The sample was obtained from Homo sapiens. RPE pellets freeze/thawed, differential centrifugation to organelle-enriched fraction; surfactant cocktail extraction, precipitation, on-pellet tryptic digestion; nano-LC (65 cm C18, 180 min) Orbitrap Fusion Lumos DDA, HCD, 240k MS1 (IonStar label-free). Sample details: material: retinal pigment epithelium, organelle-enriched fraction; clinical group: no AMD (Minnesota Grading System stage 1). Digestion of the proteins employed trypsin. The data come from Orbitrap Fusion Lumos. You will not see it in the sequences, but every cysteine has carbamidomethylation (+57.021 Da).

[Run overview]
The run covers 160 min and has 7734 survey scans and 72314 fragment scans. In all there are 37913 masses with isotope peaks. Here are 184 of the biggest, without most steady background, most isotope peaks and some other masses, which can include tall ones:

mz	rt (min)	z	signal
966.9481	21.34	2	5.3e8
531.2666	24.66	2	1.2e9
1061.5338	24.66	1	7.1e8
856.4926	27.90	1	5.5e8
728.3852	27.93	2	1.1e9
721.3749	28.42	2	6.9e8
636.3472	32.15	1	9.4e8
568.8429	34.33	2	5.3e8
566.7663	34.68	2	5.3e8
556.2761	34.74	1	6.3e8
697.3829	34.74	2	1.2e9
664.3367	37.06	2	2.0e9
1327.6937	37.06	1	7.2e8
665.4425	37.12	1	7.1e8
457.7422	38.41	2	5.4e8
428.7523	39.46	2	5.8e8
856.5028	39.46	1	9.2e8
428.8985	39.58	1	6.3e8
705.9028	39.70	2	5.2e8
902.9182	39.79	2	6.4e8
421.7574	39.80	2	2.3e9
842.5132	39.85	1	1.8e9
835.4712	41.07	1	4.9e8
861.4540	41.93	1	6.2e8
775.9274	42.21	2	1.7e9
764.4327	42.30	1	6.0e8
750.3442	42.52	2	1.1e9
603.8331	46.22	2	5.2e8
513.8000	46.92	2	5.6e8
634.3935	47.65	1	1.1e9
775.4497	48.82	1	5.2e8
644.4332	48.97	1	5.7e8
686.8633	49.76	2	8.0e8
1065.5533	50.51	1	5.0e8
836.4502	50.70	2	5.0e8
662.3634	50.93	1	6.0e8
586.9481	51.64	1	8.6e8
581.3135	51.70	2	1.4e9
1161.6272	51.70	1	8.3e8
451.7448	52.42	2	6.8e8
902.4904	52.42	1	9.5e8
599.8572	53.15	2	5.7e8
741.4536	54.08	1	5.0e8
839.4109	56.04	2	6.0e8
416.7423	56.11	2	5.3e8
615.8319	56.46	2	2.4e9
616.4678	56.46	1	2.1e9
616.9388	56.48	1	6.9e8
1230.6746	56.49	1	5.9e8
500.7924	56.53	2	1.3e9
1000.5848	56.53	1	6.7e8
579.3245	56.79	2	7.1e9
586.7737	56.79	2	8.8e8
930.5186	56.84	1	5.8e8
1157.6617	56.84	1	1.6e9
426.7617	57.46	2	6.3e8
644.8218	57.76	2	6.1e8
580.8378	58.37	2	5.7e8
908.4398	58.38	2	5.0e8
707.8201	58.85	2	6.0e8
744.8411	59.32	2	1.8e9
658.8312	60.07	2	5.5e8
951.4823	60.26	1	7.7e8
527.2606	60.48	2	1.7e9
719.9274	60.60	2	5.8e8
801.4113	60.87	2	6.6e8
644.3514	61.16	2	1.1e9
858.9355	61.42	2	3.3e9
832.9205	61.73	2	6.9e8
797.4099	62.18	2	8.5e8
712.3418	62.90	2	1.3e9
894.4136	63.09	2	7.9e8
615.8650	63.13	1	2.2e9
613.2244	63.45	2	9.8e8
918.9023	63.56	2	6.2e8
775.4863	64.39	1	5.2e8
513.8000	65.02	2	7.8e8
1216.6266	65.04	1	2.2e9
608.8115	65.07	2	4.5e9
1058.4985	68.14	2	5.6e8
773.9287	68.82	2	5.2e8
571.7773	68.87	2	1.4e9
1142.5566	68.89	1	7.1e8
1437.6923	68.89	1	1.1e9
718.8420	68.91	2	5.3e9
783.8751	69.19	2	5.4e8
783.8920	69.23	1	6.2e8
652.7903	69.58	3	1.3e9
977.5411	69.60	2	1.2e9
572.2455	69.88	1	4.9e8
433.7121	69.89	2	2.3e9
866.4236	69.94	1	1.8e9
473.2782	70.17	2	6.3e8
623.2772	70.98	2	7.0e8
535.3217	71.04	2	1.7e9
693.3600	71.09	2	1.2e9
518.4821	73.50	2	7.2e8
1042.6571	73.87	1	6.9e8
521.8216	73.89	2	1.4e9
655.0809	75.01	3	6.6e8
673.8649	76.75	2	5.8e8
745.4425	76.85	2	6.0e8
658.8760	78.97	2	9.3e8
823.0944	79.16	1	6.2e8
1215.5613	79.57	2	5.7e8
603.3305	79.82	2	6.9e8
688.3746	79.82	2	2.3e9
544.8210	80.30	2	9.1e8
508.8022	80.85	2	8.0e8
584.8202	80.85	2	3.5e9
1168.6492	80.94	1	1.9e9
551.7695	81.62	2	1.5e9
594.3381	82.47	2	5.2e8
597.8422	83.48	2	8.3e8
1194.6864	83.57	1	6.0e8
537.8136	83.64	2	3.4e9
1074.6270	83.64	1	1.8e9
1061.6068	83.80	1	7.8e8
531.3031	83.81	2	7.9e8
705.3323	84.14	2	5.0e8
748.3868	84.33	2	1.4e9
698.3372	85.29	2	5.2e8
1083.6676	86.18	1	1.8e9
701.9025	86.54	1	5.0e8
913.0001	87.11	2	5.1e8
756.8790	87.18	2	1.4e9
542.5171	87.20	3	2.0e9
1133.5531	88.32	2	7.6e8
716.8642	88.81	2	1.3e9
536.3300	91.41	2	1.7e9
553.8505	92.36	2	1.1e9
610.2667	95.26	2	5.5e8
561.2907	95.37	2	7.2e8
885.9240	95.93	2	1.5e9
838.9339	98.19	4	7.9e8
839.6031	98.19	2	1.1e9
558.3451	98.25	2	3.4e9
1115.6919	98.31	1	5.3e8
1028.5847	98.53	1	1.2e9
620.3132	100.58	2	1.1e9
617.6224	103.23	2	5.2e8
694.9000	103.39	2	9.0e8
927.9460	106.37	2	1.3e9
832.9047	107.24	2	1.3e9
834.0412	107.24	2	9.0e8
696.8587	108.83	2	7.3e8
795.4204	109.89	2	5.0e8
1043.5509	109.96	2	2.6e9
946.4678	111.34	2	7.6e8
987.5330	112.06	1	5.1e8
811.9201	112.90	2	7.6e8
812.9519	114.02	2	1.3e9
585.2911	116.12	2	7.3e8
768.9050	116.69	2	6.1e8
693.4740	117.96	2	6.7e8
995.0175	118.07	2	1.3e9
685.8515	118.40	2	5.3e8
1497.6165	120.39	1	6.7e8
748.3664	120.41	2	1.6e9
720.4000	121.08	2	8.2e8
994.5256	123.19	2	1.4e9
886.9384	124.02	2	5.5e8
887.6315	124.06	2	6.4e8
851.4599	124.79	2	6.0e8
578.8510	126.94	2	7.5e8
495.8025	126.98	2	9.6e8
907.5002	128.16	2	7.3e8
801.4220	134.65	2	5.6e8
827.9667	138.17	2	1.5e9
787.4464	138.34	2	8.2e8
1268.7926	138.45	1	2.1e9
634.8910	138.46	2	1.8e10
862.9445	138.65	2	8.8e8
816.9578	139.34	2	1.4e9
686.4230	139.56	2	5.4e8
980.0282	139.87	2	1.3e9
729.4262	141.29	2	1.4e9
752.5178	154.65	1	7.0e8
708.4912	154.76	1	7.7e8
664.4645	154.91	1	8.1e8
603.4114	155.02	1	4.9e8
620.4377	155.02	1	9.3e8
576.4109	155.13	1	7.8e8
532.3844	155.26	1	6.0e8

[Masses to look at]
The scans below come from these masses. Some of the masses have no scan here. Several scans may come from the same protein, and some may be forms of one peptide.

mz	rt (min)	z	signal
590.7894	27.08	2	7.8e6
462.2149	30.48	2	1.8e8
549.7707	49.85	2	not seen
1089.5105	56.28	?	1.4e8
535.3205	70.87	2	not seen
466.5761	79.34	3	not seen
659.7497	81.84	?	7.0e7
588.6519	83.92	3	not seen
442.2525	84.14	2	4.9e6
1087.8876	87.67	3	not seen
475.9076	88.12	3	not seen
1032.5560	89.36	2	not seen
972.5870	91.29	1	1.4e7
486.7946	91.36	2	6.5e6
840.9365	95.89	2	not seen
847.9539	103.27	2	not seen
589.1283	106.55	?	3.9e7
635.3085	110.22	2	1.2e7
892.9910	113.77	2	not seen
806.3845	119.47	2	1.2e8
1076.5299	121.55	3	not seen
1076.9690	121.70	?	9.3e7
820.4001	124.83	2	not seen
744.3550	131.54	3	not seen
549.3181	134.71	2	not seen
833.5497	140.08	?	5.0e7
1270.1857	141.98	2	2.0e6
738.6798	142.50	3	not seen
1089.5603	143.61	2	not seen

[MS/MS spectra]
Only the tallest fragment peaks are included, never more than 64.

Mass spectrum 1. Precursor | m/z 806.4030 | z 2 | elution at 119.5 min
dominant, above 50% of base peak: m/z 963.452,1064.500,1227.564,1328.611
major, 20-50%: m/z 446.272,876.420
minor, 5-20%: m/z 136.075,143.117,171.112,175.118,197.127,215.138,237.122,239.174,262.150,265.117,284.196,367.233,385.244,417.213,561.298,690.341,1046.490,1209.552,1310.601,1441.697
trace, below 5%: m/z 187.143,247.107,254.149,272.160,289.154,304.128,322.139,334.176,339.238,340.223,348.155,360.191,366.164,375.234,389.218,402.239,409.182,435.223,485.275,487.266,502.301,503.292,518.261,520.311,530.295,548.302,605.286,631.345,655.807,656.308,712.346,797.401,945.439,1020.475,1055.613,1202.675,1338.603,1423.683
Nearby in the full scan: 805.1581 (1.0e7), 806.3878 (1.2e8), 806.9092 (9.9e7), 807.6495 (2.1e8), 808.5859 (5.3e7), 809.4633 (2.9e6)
Assignments: 175.118 = y1 +R, 262.150 = y2 +S, 375.234 = y3 +L, 446.272 = y4 +A, 561.298 = y5 +D, 690.341 = y6 +E, 876.420 = y7 +W, 963.452 = y8 +S, 1064.500 = y9 +T, 1227.564 = y10 +Y, 1328.611 = y11 +T, 1441.697 = y12 +L, 171.112 = b2 +GL, 284.196 = b3 +L, 385.244 = b4 +T, 548.302 = b5 +Y, 945.439 = y8-H2O, 1046.490 = y9-H2O, 1209.552 = y10-H2O, 1310.601 = y11-H2O, 655.807 = y11-H2O++, 1423.683 = y12-H2O, 712.346 = y12-H2O++, 367.233 = b4-H2O, 530.295 = b5-H2O, 631.345 = b6-H2O, 143.117 = a2, 520.311 = a5, 797.401 = prec-H2O++, 187.143 = internal-LT-CO, 197.127 = internal-LT-H2O, 215.138 = internal-LT, 237.122 = internal-TY-CO, 247.107 = internal-TY-H2O, 254.149 = internal-ALS-H2O, 265.117 = internal-TY, 272.160 = internal-ALS, 348.155 = internal-TYT-H2O, 366.164 = internal-TYT, 136.075 = imm. Y, 656.308 = y11-H2O++ iso1
Putative peptide: GLLTYTSWEDALSR [99%]

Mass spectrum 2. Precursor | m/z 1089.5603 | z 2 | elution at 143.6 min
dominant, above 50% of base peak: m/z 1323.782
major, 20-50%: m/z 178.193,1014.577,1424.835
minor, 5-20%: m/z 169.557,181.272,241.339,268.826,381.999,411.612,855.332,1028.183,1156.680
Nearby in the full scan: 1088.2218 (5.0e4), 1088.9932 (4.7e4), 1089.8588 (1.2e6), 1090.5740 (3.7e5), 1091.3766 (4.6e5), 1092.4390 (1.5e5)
Assignments: 1014.577 = y9, 1323.782 = y12 +PLV, 1424.835 = y13 +T, 855.332 = b8
Putative peptide: DTSESSFTPLVVIELAQDVK [60%]

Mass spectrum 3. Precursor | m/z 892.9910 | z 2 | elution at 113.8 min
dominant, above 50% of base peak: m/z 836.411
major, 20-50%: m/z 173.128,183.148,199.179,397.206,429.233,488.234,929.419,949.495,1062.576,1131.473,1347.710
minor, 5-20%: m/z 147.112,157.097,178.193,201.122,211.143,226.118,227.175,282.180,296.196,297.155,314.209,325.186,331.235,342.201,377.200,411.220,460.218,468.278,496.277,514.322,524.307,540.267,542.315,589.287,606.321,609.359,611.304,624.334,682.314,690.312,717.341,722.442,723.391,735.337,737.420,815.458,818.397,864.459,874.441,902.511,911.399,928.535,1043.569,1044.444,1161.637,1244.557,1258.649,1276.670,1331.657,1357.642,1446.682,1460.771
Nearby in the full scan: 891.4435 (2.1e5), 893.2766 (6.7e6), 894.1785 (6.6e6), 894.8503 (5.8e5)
Assignments: 147.112 = y1 +K, 377.200 = y3 +TE, 540.267 = y4 +Y, 611.304 = y5 +A, 836.411 = y8 +PGA, 949.495 = y9 +L, 1062.576 = y10 +I, 1161.637 = y11 +V, 1276.670 = y12 +D, 1347.710 = y13 +A, 1460.771 = y14 +I, 157.097 = b2 +VG, 325.186 = b4 +AP, 624.334 = b7 +IAD, 723.391 = b8 +V, 818.397 = y8-H2O, 1258.649 = y12-H2O, 606.321 = b7-H2O, 226.118 = internal-GAP, 282.180 = internal-API, 297.155 = internal-PGAA, 397.206 = internal-PIAD, 460.218 = internal-PGAAY, 496.277 = internal-PIADV, 609.359 = internal-PIADVI
Putative peptide: VGAPIADVILPGAAYTEK [99%]

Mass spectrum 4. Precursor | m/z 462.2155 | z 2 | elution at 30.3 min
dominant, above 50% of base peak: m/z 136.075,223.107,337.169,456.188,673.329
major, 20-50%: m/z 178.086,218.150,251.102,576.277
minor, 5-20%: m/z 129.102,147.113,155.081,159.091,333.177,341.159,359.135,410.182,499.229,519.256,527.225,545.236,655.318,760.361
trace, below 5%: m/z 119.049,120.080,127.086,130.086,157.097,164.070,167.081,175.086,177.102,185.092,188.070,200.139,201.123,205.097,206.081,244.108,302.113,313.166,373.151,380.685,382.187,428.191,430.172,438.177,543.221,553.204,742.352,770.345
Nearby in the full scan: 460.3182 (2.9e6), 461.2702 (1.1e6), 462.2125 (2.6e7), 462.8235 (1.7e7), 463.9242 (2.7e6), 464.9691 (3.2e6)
Assignments: 147.113 = y1 +K, 218.150 = y2 +A, 333.177 = y3 +D, 519.256 = y4 +W, 576.277 = y5 +G, 673.329 = y6 +P, 337.169 = y6++, 760.361 = y7 +S, 380.685 = y7++, 251.102 = b2 +YS, 129.102 = y1-H2O, 130.086 = y1-NH3, 200.139 = y2-H2O, 201.123 = y2-NH3, 655.318 = y6-H2O, 742.352 = y7-H2O, 223.107 = a2, 127.086 = internal-PG-CO, 155.081 = internal-PG, 157.097 = internal-SP-CO, 167.081 = internal-SP-H2O, 185.092 = internal-SP, 244.108 = internal-GW, 302.113 = internal-WD, 341.159 = internal-PGW, 359.135 = internal-GWD, 373.151 = internal-WDA, 428.191 = internal-SPGW, 430.172 = internal-GWDA, 456.188 = internal-PGWD, 527.225 = internal-PGWDA, 136.075 = imm. Y, 159.091 = imm. W
Putative peptide: YSPGWDAK [99%]

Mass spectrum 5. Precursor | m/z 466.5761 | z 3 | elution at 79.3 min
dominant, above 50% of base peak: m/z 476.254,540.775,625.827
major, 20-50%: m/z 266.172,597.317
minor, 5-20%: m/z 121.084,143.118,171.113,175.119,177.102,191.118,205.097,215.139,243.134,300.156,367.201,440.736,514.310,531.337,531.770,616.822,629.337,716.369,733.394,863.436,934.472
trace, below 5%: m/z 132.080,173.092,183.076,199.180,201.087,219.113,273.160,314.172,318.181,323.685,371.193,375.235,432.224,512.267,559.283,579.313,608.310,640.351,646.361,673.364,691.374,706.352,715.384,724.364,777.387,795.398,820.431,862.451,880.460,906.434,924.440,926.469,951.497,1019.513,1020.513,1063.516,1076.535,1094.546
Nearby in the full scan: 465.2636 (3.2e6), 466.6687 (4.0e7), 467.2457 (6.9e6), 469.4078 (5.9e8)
Assignments: 175.119 = y1 +R, 531.337 = y4 +SLR, 266.172 = y4++, 646.361 = y5 +D, 323.685 = y5++, 733.394 = y6 +S, 367.201 = y6++, 880.460 = y7 +F, 440.736 = y7++, 951.497 = y8 +A, 476.254 = y8++, 540.775 = y9++ +E, 597.317 = y10++ +L, 625.827 = y11++ +G, 205.097 = b2 +FG, 318.181 = b3 +L, 514.310 = y4-NH3, 629.337 = y5-NH3, 715.384 = y6-H2O, 716.369 = y6-NH3, 862.451 = y7-H2O, 863.436 = y7-NH3, 432.224 = y7-NH3++, 934.472 = y8-NH3, 1063.516 = y9-NH3, 531.770 = y9-H2O++, 616.822 = y11-H2O++, 177.102 = a2, 143.118 = internal-GL-CO, 171.113 = internal-GL, 173.092 = internal-EA-CO, 183.076 = internal-EA-H2O, 191.118 = internal-AF-CO, 201.087 = internal-EA, 215.139 = internal-LE-CO, 219.113 = internal-AF, 243.134 = internal-LE, 300.156 = internal-GLE, 314.172 = internal-LEA, 371.193 = internal-GLEA
Putative peptide: FGLEAFSDSLRR [99%]

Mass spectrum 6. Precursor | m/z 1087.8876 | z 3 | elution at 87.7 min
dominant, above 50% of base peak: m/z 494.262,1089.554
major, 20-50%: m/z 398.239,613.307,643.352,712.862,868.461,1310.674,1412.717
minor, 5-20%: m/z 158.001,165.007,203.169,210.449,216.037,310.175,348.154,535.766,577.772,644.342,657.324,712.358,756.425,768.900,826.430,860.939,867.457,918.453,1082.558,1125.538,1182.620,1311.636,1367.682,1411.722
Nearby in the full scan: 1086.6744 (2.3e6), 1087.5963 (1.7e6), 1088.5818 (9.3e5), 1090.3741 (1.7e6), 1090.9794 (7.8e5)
Assignments: 310.175 = y2 +YK, 494.262 = y4 +PS, 657.324 = y5 +Y, 867.457 = y7 +PL, 1125.538 = y9 +EE, 1310.674 = y11 +GK, 1411.722 = y12 +T, 577.772 = b10++, 712.358 = b13++ +VLG, 768.900 = b14++ +I, 860.939 = b16-NH3++, 348.154 = internal-YPS, 398.239 = internal-LGIN, 712.862 = b13++ iso1, 868.461 = y7 iso1, 1412.717 = y12 iso1
Putative peptide: FEEPRPGFHGVLGINSITGKEEPLYPSYK [90%]

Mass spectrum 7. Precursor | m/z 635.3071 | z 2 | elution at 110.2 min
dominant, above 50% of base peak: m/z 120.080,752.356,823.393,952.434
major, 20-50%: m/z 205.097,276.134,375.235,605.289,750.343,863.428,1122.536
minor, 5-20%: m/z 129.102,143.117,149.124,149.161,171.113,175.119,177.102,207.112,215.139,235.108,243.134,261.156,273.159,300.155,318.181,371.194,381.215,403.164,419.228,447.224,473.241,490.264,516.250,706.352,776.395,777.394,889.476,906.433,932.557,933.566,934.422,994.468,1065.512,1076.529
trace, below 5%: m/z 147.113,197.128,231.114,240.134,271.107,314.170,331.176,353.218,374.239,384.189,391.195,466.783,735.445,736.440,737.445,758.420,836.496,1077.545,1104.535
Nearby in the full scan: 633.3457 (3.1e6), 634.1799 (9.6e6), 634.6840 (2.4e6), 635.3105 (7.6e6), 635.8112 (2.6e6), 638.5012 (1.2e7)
Compared with scan 5, the neutral mass is about 128.11 Da lighter. The peaks in common include that scan's b2, b3 and y1. Shifted by that mass: scan 5's y6 to 605.289 (y5 here), y7 to 752.356 (y6 here), y8 to 823.393 (y7 here).
Assignments: 175.119 = y1 +R, 375.235 = y3 +SL, 490.264 = y4 +D, 605.289 = y5 +S[Formyl], 752.356 = y6 +F, 823.393 = y7 +A, 952.434 = y8 +E, 1065.512 = y9 +L, 1122.536 = y10 +G, 205.097 = b2 +FG, 318.181 = b3 +L, 447.224 = b4 +E, 934.422 = y8-H2O, 1104.535 = y10-H2O, 177.102 = a2, 419.228 = a4, 143.117 = internal-GL-CO, 171.113 = internal-GL, 215.139 = internal-LE-CO, 243.134 = internal-LE, 300.155 = internal-GLE, 314.170 = internal-LEA, 371.194 = internal-GLEA, 120.080 = imm. F
Putative peptide: FGLEAFS[Formyl]DSLR [90%]

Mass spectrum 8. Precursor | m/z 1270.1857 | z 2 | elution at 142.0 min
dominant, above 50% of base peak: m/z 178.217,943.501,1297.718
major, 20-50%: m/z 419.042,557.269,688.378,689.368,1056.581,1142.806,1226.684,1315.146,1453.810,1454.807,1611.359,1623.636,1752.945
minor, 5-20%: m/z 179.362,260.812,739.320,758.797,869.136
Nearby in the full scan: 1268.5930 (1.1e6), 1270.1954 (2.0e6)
Assignments: 943.501 = y8, 1056.581 = y9 +I, 1226.684 = y11 +GI, 1297.718 = y12 +A, 1453.810 = y14 +GV, 1752.945 = y17 +NNA, 688.378 = b7, 557.269 = b6-H2O, 1454.807 = y14 iso1
Putative peptide: EAGLFGLVNNAGVAGIIGPTPW[Oxidation]LTR [30%]; EAGLFGLVNNAGVAGIIGPTP[Oxidation]WLTR [5%]
These differ only in where the modification sits.

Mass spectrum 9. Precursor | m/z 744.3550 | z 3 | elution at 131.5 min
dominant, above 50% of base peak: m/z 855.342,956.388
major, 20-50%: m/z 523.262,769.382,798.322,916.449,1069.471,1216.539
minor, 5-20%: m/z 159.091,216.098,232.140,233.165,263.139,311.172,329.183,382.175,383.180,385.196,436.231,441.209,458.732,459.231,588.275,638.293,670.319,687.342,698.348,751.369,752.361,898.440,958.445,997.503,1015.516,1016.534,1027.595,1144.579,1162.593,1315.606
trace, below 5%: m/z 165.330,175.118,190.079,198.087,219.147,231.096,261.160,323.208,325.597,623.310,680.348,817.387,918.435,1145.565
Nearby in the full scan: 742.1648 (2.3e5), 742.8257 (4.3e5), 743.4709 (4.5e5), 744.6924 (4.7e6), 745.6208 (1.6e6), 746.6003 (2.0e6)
Assignments: 175.118 = y1 +R, 232.140 = y2 +G, 436.231 = y4 +GF, 523.262 = y5 +S, 638.293 = y6 +D, 798.322 = y7 +C, 855.342 = y8 +G, 956.388 = y9 +T, 1069.471 = y10 +I, 1216.539 = y11 +F, 1315.606 = y12 +V, 216.098 = b2 +QS, 329.183 = b3 +L, 698.348 = b7, 769.382 = b8 +A, 916.449 = b9 +F, 1015.516 = b10 +V, 1162.593 = b11 +F, 198.087 = b2-H2O, 311.172 = b3-H2O, 751.369 = b8-H2O, 752.361 = b8-NH3, 898.440 = b9-H2O, 997.503 = b10-H2O, 1144.579 = b11-H2O, 1145.565 = b11-NH3, 233.165 = internal-FI-CO, 261.160 = internal-FI, 441.209 = internal-PASNA, 588.275 = internal-PASNAF
Putative peptide: QSLPASNAFVFITGCDSGFGR [99%]

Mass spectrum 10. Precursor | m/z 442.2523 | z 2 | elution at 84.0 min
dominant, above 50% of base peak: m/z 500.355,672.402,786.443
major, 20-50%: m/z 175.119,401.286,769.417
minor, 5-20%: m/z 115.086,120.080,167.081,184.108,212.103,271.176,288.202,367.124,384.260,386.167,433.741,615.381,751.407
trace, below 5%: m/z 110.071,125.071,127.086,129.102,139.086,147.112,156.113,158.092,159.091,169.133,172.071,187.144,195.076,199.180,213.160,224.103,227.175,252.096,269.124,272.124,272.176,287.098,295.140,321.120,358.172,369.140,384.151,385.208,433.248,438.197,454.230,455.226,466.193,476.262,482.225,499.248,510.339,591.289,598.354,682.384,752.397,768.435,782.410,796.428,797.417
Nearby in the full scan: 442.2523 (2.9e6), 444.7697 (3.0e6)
Assignments: 175.119 = y1 +R, 288.202 = y2 +I, 401.286 = y3 +L, 500.355 = y4 +V, 615.381 = y5 +D, 672.402 = y6 +G, 786.443 = y7 +N, 212.103 = b2 +PN, 269.124 = b3 +G, 384.151 = b4 +D, 158.092 = y1-NH3, 271.176 = y2-NH3, 384.260 = y3-NH3, 598.354 = y5-NH3, 768.435 = y7-H2O, 769.417 = y7-NH3, 195.076 = b2-NH3, 252.096 = b3-NH3, 367.124 = b4-NH3, 466.193 = b5-NH3, 184.108 = a2, 433.248 = prec-H2O++, 433.741 = prec-NH3++, 172.071 = internal-NG, 199.180 = internal-LI-CO, 213.160 = internal-VL, 227.175 = internal-LI, 272.124 = internal-GDV, 287.098 = internal-NGD, 385.208 = internal-GDVL, 386.167 = internal-NGDV
Putative peptide: PNGDVLIR [99%]

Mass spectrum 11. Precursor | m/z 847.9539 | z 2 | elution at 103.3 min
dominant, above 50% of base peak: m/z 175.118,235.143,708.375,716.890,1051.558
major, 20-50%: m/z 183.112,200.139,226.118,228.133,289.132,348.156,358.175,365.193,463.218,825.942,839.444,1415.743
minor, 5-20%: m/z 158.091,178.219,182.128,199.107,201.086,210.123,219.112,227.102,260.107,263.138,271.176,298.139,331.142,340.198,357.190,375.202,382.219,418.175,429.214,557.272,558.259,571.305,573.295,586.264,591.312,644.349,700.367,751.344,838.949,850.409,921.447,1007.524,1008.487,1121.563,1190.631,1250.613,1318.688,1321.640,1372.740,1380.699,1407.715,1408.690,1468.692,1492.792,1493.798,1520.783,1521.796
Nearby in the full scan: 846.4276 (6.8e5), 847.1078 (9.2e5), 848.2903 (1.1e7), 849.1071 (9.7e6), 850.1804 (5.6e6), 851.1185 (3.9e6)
Assignments: 175.118 = y1 +R, 1051.558 = y9, 716.890 = y12++ +PQR, 263.138 = b2 +YV, 644.349 = b5 +PQR, 1407.715 = b12, 1520.783 = b13 +L, 158.091 = y1-NH3, 271.176 = y2-NH3, 1190.631 = y10-NH3, 1318.688 = y11-NH3, 1415.743 = y12-NH3, 708.375 = y12-NH3++, 235.143 = a2, 1492.792 = a13, 838.949 = prec-H2O++, 839.444 = prec-NH3++, 226.118 = internal-PQ, 382.219 = internal-PQR, 1493.798 = a13 iso1, 1521.796 = b13 iso1
Putative peptide: YVPQRPYMTLGTLR [75%]

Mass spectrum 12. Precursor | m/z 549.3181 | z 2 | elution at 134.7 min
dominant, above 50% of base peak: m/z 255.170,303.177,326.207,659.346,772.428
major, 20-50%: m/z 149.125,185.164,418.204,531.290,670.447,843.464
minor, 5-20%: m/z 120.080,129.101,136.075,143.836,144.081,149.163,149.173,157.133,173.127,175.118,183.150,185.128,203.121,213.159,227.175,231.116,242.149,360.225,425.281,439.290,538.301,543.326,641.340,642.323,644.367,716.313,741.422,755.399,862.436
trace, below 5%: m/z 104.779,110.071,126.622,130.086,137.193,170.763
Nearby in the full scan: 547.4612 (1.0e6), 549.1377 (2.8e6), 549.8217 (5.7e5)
Assignments: 175.118 = y1 +R, 303.177 = y2 +Q, 418.204 = y3 +D, 531.290 = y4 +L, 659.346 = y5 +Q, 772.428 = y6 +L, 843.464 = y7 +A, 255.170 = b2 +[Formyl]-LL, 326.207 = b3 +A, 439.290 = b4 +L, 641.340 = y5-H2O, 642.323 = y5-NH3, 755.399 = y6-NH3, 227.175 = a2, 157.133 = internal-LA-CO, 185.128 = internal-LA, 242.149 = internal-LQ
Putative peptide: [Formyl]-LLALQLDQR [90%]

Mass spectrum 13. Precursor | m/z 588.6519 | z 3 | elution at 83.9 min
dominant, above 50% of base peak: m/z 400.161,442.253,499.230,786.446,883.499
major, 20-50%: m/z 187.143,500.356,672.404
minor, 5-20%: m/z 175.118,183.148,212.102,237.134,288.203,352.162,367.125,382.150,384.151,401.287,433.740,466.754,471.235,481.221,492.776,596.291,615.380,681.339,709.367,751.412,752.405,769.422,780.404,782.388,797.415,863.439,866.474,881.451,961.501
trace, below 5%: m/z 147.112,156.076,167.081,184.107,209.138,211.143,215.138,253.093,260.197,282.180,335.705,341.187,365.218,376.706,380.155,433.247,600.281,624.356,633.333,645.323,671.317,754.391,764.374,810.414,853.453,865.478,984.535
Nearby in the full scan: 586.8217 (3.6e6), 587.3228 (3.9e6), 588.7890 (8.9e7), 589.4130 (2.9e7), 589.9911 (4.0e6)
Against scan 10, this peptide measures about 880.44 Da heavier. The peaks in common include scan 10's y1, y2, y3, y4, y5, y6 and y7.
Assignments: 175.118 = y1 +R, 288.203 = y2 +I, 401.287 = y3 +L, 500.356 = y4 +V, 615.380 = y5 +D, 672.404 = y6 +G, 786.446 = y7 +N, 883.499 = y8 +P, 442.253 = y8++, 492.776 = y9++ +T, 400.161 = b3 +FDH, 499.230 = b4 +V, 709.367 = b6 +PL, 780.404 = b7 +A, 881.451 = b8 +T, 769.422 = y7-NH3, 866.474 = y8-NH3, 433.247 = y8-H2O++, 433.740 = y8-NH3++, 624.356 = y12-H2O++, 382.150 = b3-H2O, 481.221 = b4-H2O, 863.439 = b8-H2O, 471.235 = a4, 752.405 = a7, 853.453 = a8, 183.148 = internal-PL-CO, 184.107 = internal-PN-CO, 209.138 = internal-HV-CO, 211.143 = internal-PL, 212.102 = internal-PN, 237.134 = internal-HV, 253.093 = internal-DH, 282.180 = internal-PLA, 352.162 = internal-DHV, 384.151 = internal-PNGD
Putative peptide: FDHVPLATPNGDVLIR [99%]

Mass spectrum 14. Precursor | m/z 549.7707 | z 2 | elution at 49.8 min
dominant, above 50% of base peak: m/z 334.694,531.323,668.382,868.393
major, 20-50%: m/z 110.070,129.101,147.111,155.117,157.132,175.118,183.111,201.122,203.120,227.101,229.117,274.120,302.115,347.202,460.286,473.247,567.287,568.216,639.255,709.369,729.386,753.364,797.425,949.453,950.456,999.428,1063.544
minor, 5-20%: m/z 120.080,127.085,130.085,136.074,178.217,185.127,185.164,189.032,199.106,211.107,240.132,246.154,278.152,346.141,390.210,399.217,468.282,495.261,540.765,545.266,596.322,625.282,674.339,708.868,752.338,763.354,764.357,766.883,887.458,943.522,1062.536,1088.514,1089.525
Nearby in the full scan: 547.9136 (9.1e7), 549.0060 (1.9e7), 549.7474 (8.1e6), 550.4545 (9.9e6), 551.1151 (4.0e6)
Assignments: 175.118 = y1 +R, 246.154 = y2 +A, 347.202 = y3 +T, 460.286 = y4 +L, 531.323 = y5 +A, 668.382 = y6 +H, 334.694 = y6++, 797.425 = y7 +E, 399.217 = y7++, 189.032 = b1 +[Formyl]-C, 302.115 = b2 +L, 568.216 = b4 +EH, 639.255 = b5 +A, 752.338 = b6 +L, 390.210 = y7-H2O++, 274.120 = a2, 540.765 = prec-H2O++, 110.070 = imm. H
Putative peptide: [Formyl]-CLEHALTAR [90%]

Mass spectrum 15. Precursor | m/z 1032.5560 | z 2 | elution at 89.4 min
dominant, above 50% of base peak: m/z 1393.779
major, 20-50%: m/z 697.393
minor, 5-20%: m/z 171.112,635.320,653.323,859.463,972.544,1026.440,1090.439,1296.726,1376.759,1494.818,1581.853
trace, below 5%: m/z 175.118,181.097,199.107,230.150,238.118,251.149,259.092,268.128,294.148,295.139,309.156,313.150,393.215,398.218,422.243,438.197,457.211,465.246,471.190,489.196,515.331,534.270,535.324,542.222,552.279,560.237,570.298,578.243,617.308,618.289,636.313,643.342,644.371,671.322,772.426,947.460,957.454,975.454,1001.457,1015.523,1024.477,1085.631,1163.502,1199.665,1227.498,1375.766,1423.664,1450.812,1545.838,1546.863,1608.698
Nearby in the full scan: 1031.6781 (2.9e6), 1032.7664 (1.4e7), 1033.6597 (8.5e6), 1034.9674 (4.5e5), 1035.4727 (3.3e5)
Assignments: 175.118 = y1 +R, 515.331 = y4 +QLV, 644.371 = y5 +E, 772.426 = y6 +Q, 859.463 = y7 +S, 972.544 = y8 +I, 1085.631 = y9 +L, 1199.665 = y10 +N, 1296.726 = y11 +P, 1393.779 = y12 +P, 697.393 = y12++, 1494.818 = y13 +T, 1581.853 = y14 +S, 171.112 = b2 +GL, 1375.766 = y12-H2O, 1376.759 = y12-NH3, 465.246 = b6-H2O, 552.279 = b7-H2O, 653.323 = b8-H2O, 181.097 = internal-PT-H2O, 199.107 = internal-PT, 309.156 = internal-PPN, 313.150 = internal-GGPT, 535.324 = internal-PPNLI
Putative peptide: GLGGPTSTPPNLISQEQLVR [99%]

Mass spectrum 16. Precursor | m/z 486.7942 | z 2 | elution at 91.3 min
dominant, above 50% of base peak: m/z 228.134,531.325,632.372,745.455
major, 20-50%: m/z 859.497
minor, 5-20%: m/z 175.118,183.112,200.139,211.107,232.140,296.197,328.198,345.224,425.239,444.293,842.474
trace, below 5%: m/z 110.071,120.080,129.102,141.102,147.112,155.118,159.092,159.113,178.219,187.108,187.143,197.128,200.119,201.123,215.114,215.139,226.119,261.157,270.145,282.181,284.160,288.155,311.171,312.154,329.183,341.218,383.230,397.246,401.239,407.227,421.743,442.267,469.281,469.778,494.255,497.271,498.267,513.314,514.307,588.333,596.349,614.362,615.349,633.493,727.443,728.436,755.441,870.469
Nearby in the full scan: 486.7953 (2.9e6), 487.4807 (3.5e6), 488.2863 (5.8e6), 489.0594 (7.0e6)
Assignments: 175.118 = y1 +R, 232.140 = y2 +G, 345.224 = y3 +L, 444.293 = y4 +V, 531.325 = y5 +S, 632.372 = y6 +T, 745.455 = y7 +I, 859.497 = y8 +N, 228.134 = b2 +IN, 341.218 = b3 +I, 442.267 = b4 +T, 215.114 = y2-NH3, 328.198 = y3-NH3, 513.314 = y5-H2O, 614.362 = y6-H2O, 615.349 = y6-NH3, 727.443 = y7-H2O, 728.436 = y7-NH3, 842.474 = y8-NH3, 421.743 = y8-NH3++, 211.107 = b2-NH3, 425.239 = b4-NH3, 200.139 = a2, 159.113 = internal-SV-CO, 187.108 = internal-SV, 187.143 = internal-IT-CO, 197.128 = internal-IT-H2O, 215.139 = internal-IT, 270.145 = internal-TSV-H2O, 288.155 = internal-TSV, 311.171 = internal-NIT-H2O, 329.183 = internal-NIT, 401.239 = internal-ITSV
Putative peptide: INITSVLGR [99%]

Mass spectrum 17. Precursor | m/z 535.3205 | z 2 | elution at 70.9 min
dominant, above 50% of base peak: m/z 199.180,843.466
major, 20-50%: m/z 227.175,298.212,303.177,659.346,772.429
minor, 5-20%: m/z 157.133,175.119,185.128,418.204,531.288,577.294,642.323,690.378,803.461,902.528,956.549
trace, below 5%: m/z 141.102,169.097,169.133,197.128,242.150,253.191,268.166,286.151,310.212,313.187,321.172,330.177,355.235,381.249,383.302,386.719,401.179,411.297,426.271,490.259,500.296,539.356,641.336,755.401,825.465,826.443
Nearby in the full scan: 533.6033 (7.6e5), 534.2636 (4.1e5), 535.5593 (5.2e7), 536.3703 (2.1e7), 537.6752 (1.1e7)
Compared with scan 12, this peptide measures about 28.00 Da lighter. Shared peaks include scan 12's y1, y2, y3, y4, y5, y6 and y7. Moved by the same mass: scan 12's b2 to 227.175, b3 to 298.212, b4 to 411.297.
Assignments: 175.119 = y1 +R, 303.177 = y2 +Q, 418.204 = y3 +D, 531.288 = y4 +L, 659.346 = y5 +Q, 330.177 = y5++, 772.429 = y6 +L, 386.719 = y6++, 843.466 = y7 +A, 956.549 = y8 +L, 227.175 = b2 +LL, 298.212 = b3 +A, 411.297 = b4 +L, 539.356 = b5 +Q, 286.151 = y2-NH3, 401.179 = y3-NH3, 641.336 = y5-H2O, 642.323 = y5-NH3, 321.172 = y5-H2O++, 755.401 = y6-NH3, 825.465 = y7-H2O, 826.443 = y7-NH3, 199.180 = a2, 383.302 = a4, 157.133 = internal-LA-CO, 185.128 = internal-LA, 242.150 = internal-LQ, 313.187 = internal-ALQ, 355.235 = internal-LQL, 426.271 = internal-LALQ
Putative peptide: LLALQLDQR [99%]

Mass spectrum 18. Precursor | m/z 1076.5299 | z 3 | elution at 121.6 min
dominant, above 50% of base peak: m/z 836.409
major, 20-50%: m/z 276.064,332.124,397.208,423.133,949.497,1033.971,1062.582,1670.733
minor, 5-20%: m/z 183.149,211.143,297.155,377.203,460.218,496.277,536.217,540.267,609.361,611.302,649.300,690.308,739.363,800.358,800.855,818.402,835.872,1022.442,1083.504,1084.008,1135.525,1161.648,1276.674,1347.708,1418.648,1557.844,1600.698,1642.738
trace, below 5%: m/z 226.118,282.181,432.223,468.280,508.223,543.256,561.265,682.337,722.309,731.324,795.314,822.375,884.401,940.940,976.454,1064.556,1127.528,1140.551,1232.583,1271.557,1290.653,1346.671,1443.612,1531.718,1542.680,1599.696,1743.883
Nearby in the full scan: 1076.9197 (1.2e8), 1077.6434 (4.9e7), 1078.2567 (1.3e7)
Compared with scan 3, this peptide measures about 1442.60 Da heavier. The peaks in common include scan 3's y4, y5, y8, y9, y10, y11, y12 and y13. Moved by the same mass: that scan's b2 to 1599.696 (b14 here).
Assignments: 377.203 = y3 +TEK, 540.267 = y4 +Y, 611.302 = y5 +A, 682.337 = y6 +A, 739.363 = y7 +G, 836.409 = y8 +P, 949.497 = y9 +L, 1062.582 = y10 +I, 1161.648 = y11 +V, 1276.674 = y12 +D, 1347.708 = y13 +A, 1557.844 = y15 +PI, 276.064 = b2 +DC, 423.133 = b3 +F, 536.217 = b4 +I, 649.300 = b5 +I, 1271.557 = b10, 1443.612 = b12 +GD, 722.309 = b12++, 1542.680 = b13 +V, 1599.696 = b14 +G, 800.358 = b14++, 1670.733 = b15 +A, 835.872 = b15++, 884.401 = b16++ +P, 940.940 = b17++ +I, 976.454 = b18++ +A, 1033.971 = b19++ +D, 1083.504 = b20++ +V, 818.402 = y8-H2O, 508.223 = a4, 1642.738 = a15, 183.149 = internal-PI-CO, 211.143 = internal-PI, 226.118 = internal-GAP, 282.181 = internal-API, 297.155 = internal-PGAA, 397.208 = internal-PIAD, 460.218 = internal-PGAAY, 496.277 = internal-PIADV, 561.265 = internal-PGAAYT, 609.361 = internal-PIADVI, 800.855 = b14++ iso1, 1084.008 = b20++ iso1, 1600.698 = b14 iso1
Putative peptide: DCFIIYQGHHGDVGAPIADVILPGAAYTEK [99%]

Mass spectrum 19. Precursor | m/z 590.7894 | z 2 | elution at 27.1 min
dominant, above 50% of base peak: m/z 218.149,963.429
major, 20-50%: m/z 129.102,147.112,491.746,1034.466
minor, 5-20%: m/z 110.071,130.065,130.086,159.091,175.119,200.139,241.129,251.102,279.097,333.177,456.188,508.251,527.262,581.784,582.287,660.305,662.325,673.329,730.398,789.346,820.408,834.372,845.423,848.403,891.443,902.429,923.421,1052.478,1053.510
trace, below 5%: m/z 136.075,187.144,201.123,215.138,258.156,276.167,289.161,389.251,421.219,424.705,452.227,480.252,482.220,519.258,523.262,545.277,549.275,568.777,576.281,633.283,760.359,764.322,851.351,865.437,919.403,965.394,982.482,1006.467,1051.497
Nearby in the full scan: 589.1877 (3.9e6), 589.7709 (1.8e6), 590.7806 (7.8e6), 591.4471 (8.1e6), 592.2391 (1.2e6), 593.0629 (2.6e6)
Against scan 4, this peptide measures about 257.15 Da heavier. Shared peaks include scan 4's y1, y2, y3, y4, y5, y6 and y7. Moved by the same mass: scan 4's b2 to 508.251 (b4 here).
Assignments: 147.112 = y1 +K, 218.149 = y2 +A, 333.177 = y3 +D, 519.258 = y4 +W, 576.281 = y5 +G, 673.329 = y6 +P, 760.359 = y7 +S, 923.421 = y8 +Y, 258.156 = b2 +TR, 421.219 = b3 +Y, 508.251 = b4 +S, 662.325 = b6 +PG, 848.403 = b7 +W, 424.705 = b7++, 963.429 = b8 +D, 482.220 = b8++, 1034.466 = b9 +A, 129.102 = y1-H2O, 130.086 = y1-NH3, 200.139 = y2-H2O, 201.123 = y2-NH3, 241.129 = b2-NH3, 480.252 = a4, 820.408 = a7, 1006.467 = a9, 581.784 = prec-H2O++, 251.102 = internal-YS, 456.188 = internal-PGWD, 136.075 = imm. Y, 159.091 = imm. W, 582.287 = prec-H2O++ iso1
Putative peptide: TRYSPGWDAK [99%]
Another precursor seems to contribute: DYLEDQQGGR, charge 2, m/z 590.76; its peaks: 175.119 = y1, 279.097 = b2, 289.161 = y3, 545.277 = y5, 660.305 = y6, 789.346 = y7, 902.429 = y8

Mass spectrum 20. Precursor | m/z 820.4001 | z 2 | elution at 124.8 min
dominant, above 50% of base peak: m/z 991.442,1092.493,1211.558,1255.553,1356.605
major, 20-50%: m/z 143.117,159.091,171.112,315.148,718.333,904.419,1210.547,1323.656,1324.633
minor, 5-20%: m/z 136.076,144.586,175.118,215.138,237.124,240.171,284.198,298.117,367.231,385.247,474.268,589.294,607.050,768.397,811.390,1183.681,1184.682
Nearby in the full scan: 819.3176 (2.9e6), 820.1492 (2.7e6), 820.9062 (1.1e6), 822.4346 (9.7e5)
Relative to scan 1, the neutral mass is about 27.99 Da heavier. Shared peaks include that scan's b2, b3, b4 and y1. Moved by the same mass: that scan's y4 to 474.268, y5 to 589.294, y6 to 718.333, y7 to 904.419, y8 to 991.442.
Assignments: 175.118 = y1 +R, 474.268 = y4 +ALS[Formyl], 589.294 = y5 +D, 718.333 = y6 +E, 904.419 = y7 +W, 991.442 = y8 +S, 1092.493 = y9 +T, 1255.553 = y10 +Y, 1356.605 = y11 +T, 171.112 = b2 +GL, 284.198 = b3 +L, 385.247 = b4 +T, 367.231 = b4-H2O, 143.117 = a2, 811.390 = prec-H2O++, 215.138 = internal-LT, 136.076 = imm. Y, 159.091 = imm. W
Putative peptide: GLLTYTSWEDALS[Formyl]R [85%]

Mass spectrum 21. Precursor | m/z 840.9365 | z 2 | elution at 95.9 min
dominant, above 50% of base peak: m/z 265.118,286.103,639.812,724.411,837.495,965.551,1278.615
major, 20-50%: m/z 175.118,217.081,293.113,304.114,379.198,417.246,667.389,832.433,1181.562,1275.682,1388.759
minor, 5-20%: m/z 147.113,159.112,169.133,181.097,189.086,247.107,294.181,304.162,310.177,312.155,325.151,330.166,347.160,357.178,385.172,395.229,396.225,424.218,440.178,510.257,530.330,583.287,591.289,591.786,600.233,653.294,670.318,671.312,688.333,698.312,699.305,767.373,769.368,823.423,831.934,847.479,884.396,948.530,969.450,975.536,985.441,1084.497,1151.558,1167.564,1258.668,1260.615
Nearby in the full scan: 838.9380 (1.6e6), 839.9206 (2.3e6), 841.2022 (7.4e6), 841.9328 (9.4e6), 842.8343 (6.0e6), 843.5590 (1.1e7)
Assignments: 175.118 = y1 +R, 304.162 = y2 +E, 417.246 = y3 +L, 530.330 = y4 +I, 667.389 = y5 +H, 724.411 = y6 +G, 837.495 = y7 +L, 965.551 = y8 +Q, 1275.682 = y11 +D[Dehydrated]NV, 1388.759 = y12 +L, 293.113 = b2 +EY, 1151.558 = b10, 948.530 = y8-NH3, 600.233 = b5-NH3, 698.312 = b6-H2O, 699.305 = b6-NH3, 265.118 = a2, 831.934 = prec-H2O++, 832.433 = prec-NH3++, 325.151 = internal-LD[Dehydrated]N, 424.218 = internal-LD[Dehydrated]NV
Putative peptide: EYLD[Dehydrated]NVQLGHILER [85%]

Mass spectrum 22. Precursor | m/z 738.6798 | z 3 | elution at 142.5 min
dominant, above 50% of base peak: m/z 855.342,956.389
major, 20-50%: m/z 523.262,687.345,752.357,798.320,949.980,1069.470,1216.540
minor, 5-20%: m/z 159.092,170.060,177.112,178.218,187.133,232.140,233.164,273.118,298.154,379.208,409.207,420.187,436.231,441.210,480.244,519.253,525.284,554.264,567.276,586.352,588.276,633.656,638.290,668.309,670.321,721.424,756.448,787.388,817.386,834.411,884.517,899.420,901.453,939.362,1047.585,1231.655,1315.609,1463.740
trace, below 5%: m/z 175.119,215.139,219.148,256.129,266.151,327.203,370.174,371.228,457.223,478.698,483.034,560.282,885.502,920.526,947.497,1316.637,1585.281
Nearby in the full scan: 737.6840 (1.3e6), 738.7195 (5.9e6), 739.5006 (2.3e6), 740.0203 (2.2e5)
Against scan 9, the neutral mass is about 17.03 Da lighter. Shared peaks include that scan's y5, y6, y7, y8, y9, y10, y11 and y12. Shifted by that mass: that scan's b8 to 752.357, b9 to 899.420.
Assignments: 175.119 = y1 +R, 232.140 = y2 +G, 379.208 = y3 +F, 436.231 = y4 +G, 523.262 = y5 +S, 638.290 = y6 +D, 798.320 = y7 +C, 855.342 = y8 +G, 956.389 = y9 +T, 478.698 = y9++, 1069.470 = y10 +I, 1216.540 = y11 +F, 1315.609 = y12 +V, 409.207 = b4, 480.244 = b5 +A, 567.276 = b6 +S, 752.357 = b8 +NA, 899.420 = b9 +F, 939.362 = y9-NH3, 215.139 = internal-IT, 256.129 = internal-PAS, 273.118 = internal-ASN, 370.174 = internal-PASN, 420.187 = internal-SNAF, 441.210 = internal-PASNA, 588.276 = internal-PASNAF
Putative peptide: [Gln->pyro-Glu]-QSLPASNAFVFITGCDSGFGR [99%]

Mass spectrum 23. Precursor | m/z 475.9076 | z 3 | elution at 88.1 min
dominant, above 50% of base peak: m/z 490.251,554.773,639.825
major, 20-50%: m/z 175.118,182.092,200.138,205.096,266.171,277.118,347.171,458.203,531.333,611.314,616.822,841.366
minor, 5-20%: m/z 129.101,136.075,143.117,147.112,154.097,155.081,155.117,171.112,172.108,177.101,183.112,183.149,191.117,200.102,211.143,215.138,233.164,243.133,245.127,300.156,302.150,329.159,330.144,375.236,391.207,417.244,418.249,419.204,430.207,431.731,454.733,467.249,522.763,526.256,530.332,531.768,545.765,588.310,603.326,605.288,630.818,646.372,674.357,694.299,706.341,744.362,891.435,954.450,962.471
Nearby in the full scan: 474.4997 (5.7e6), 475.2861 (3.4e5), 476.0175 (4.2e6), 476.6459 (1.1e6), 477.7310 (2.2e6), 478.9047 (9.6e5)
Compared with scan 5, the neutral mass is about 27.99 Da heavier. Shared peaks include scan 5's b2, y1, y4 and y4++. Moved by the same mass, divided by the ion's charge: that scan's y7++ to 454.733, y8++ to 490.251, y9++ to 554.773, y10++ to 611.314, y11++ to 639.825.
Assignments: 175.118 = y1 +R, 531.333 = y4 +SLR, 266.171 = y4++, 454.733 = y7++ +FS[Formyl]D, 490.251 = y8++ +A, 554.773 = y9++ +E, 611.314 = y10++ +L, 639.825 = y11++ +G, 205.096 = b2 +FG, 744.362 = y6-NH3, 891.435 = y7-NH3, 962.471 = y8-NH3, 545.765 = y9-H2O++, 630.818 = y11-H2O++, 177.101 = a2, 143.117 = internal-GL-CO, 171.112 = internal-GL, 215.138 = internal-LE-CO, 243.133 = internal-LE, 300.156 = internal-GLE
Putative peptide: FGLEAFS[Formyl]DSLRR [80%]

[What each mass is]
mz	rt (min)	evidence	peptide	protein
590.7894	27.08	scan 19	TRYSPGWDAK	RDH5
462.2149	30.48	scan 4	YSPGWDAK	RDH5
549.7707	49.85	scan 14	[Formyl]-CLEHALTAR	RDH5
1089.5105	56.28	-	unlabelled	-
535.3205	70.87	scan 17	LLALQLDQR	RDH5
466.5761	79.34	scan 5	FGLEAFSDSLRR	RDH5
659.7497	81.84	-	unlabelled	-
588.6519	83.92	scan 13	FDHVPLATPNGDVLIR	ABCD3
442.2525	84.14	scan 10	PNGDVLIR	ABCD3
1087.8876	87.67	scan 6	FEEPRPGFHGVLGINSITGKEEPLYPSYK	ANO10
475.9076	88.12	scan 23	FGLEAFS[Formyl]DSLRR (uncertain)	RDH5, if the peptide is right
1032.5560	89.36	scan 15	GLGGPTSTPPNLISQEQLVR	GPAM
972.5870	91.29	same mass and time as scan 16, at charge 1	INITSVLGR	RDH5
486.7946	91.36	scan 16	INITSVLGR	RDH5
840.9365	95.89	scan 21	EYLD[Dehydrated]NVQLGHILER	ABCD3
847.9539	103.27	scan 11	YVPQRPYMTLGTLR (uncertain)	ABCD3, if the peptide is right
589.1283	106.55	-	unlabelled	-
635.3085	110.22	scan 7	FGLEAFS[Formyl]DSLR	RDH5
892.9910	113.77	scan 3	VGAPIADVILPGAAYTEK	NDUFS1
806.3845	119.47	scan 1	GLLTYTSWEDALSR	NDUFS1
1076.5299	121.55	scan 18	DCFIIYQGHHGDVGAPIADVILPGAAYTEK	NDUFS1
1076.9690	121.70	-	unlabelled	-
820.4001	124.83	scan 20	GLLTYTSWEDALS[Formyl]R	NDUFS1
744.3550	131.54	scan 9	QSLPASNAFVFITGCDSGFGR	RDH5
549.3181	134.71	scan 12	[Formyl]-LLALQLDQR	RDH5
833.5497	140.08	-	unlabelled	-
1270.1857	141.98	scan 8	EAGLFGLVNNAGVAGIIGPTPW[Oxidation]LTR (only a guess)	RDH5, if the peptide is right
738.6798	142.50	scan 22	[Gln->pyro-Glu]-QSLPASNAFVFITGCDSGFGR	RDH5
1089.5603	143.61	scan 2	DTSESSFTPLVVIELAQDVK (uncertain)	ANO10, if the peptide is right

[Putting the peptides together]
- Scans 1, 3, 18 and 20: 3 peptides of NADH-ubiquinone oxidoreductase 75 kDa subunit, mitochondrial (NDUFS1, P28331). These scans cover residues 312-325 and 563-592 of its 727 residues.
- Scans 4, 5, 7, 9, 12, 14, 16, 17, 19 and 22: 8 peptides of Retinol dehydrogenase 5 (RDH5, Q92781). These scans cover residues 22-51, 159-167, 180-191, 267-275 and 279-288 of its 318 residues. Scans 8 and 23 may belong here too.
- Scans 10, 13 and 21: 3 peptides of ATP-binding cassette sub-family D member 3 (ABCD3, P28288). These scans cover residues 442-457 and 544-557 of its 659 residues. Scan 11 may belong here too.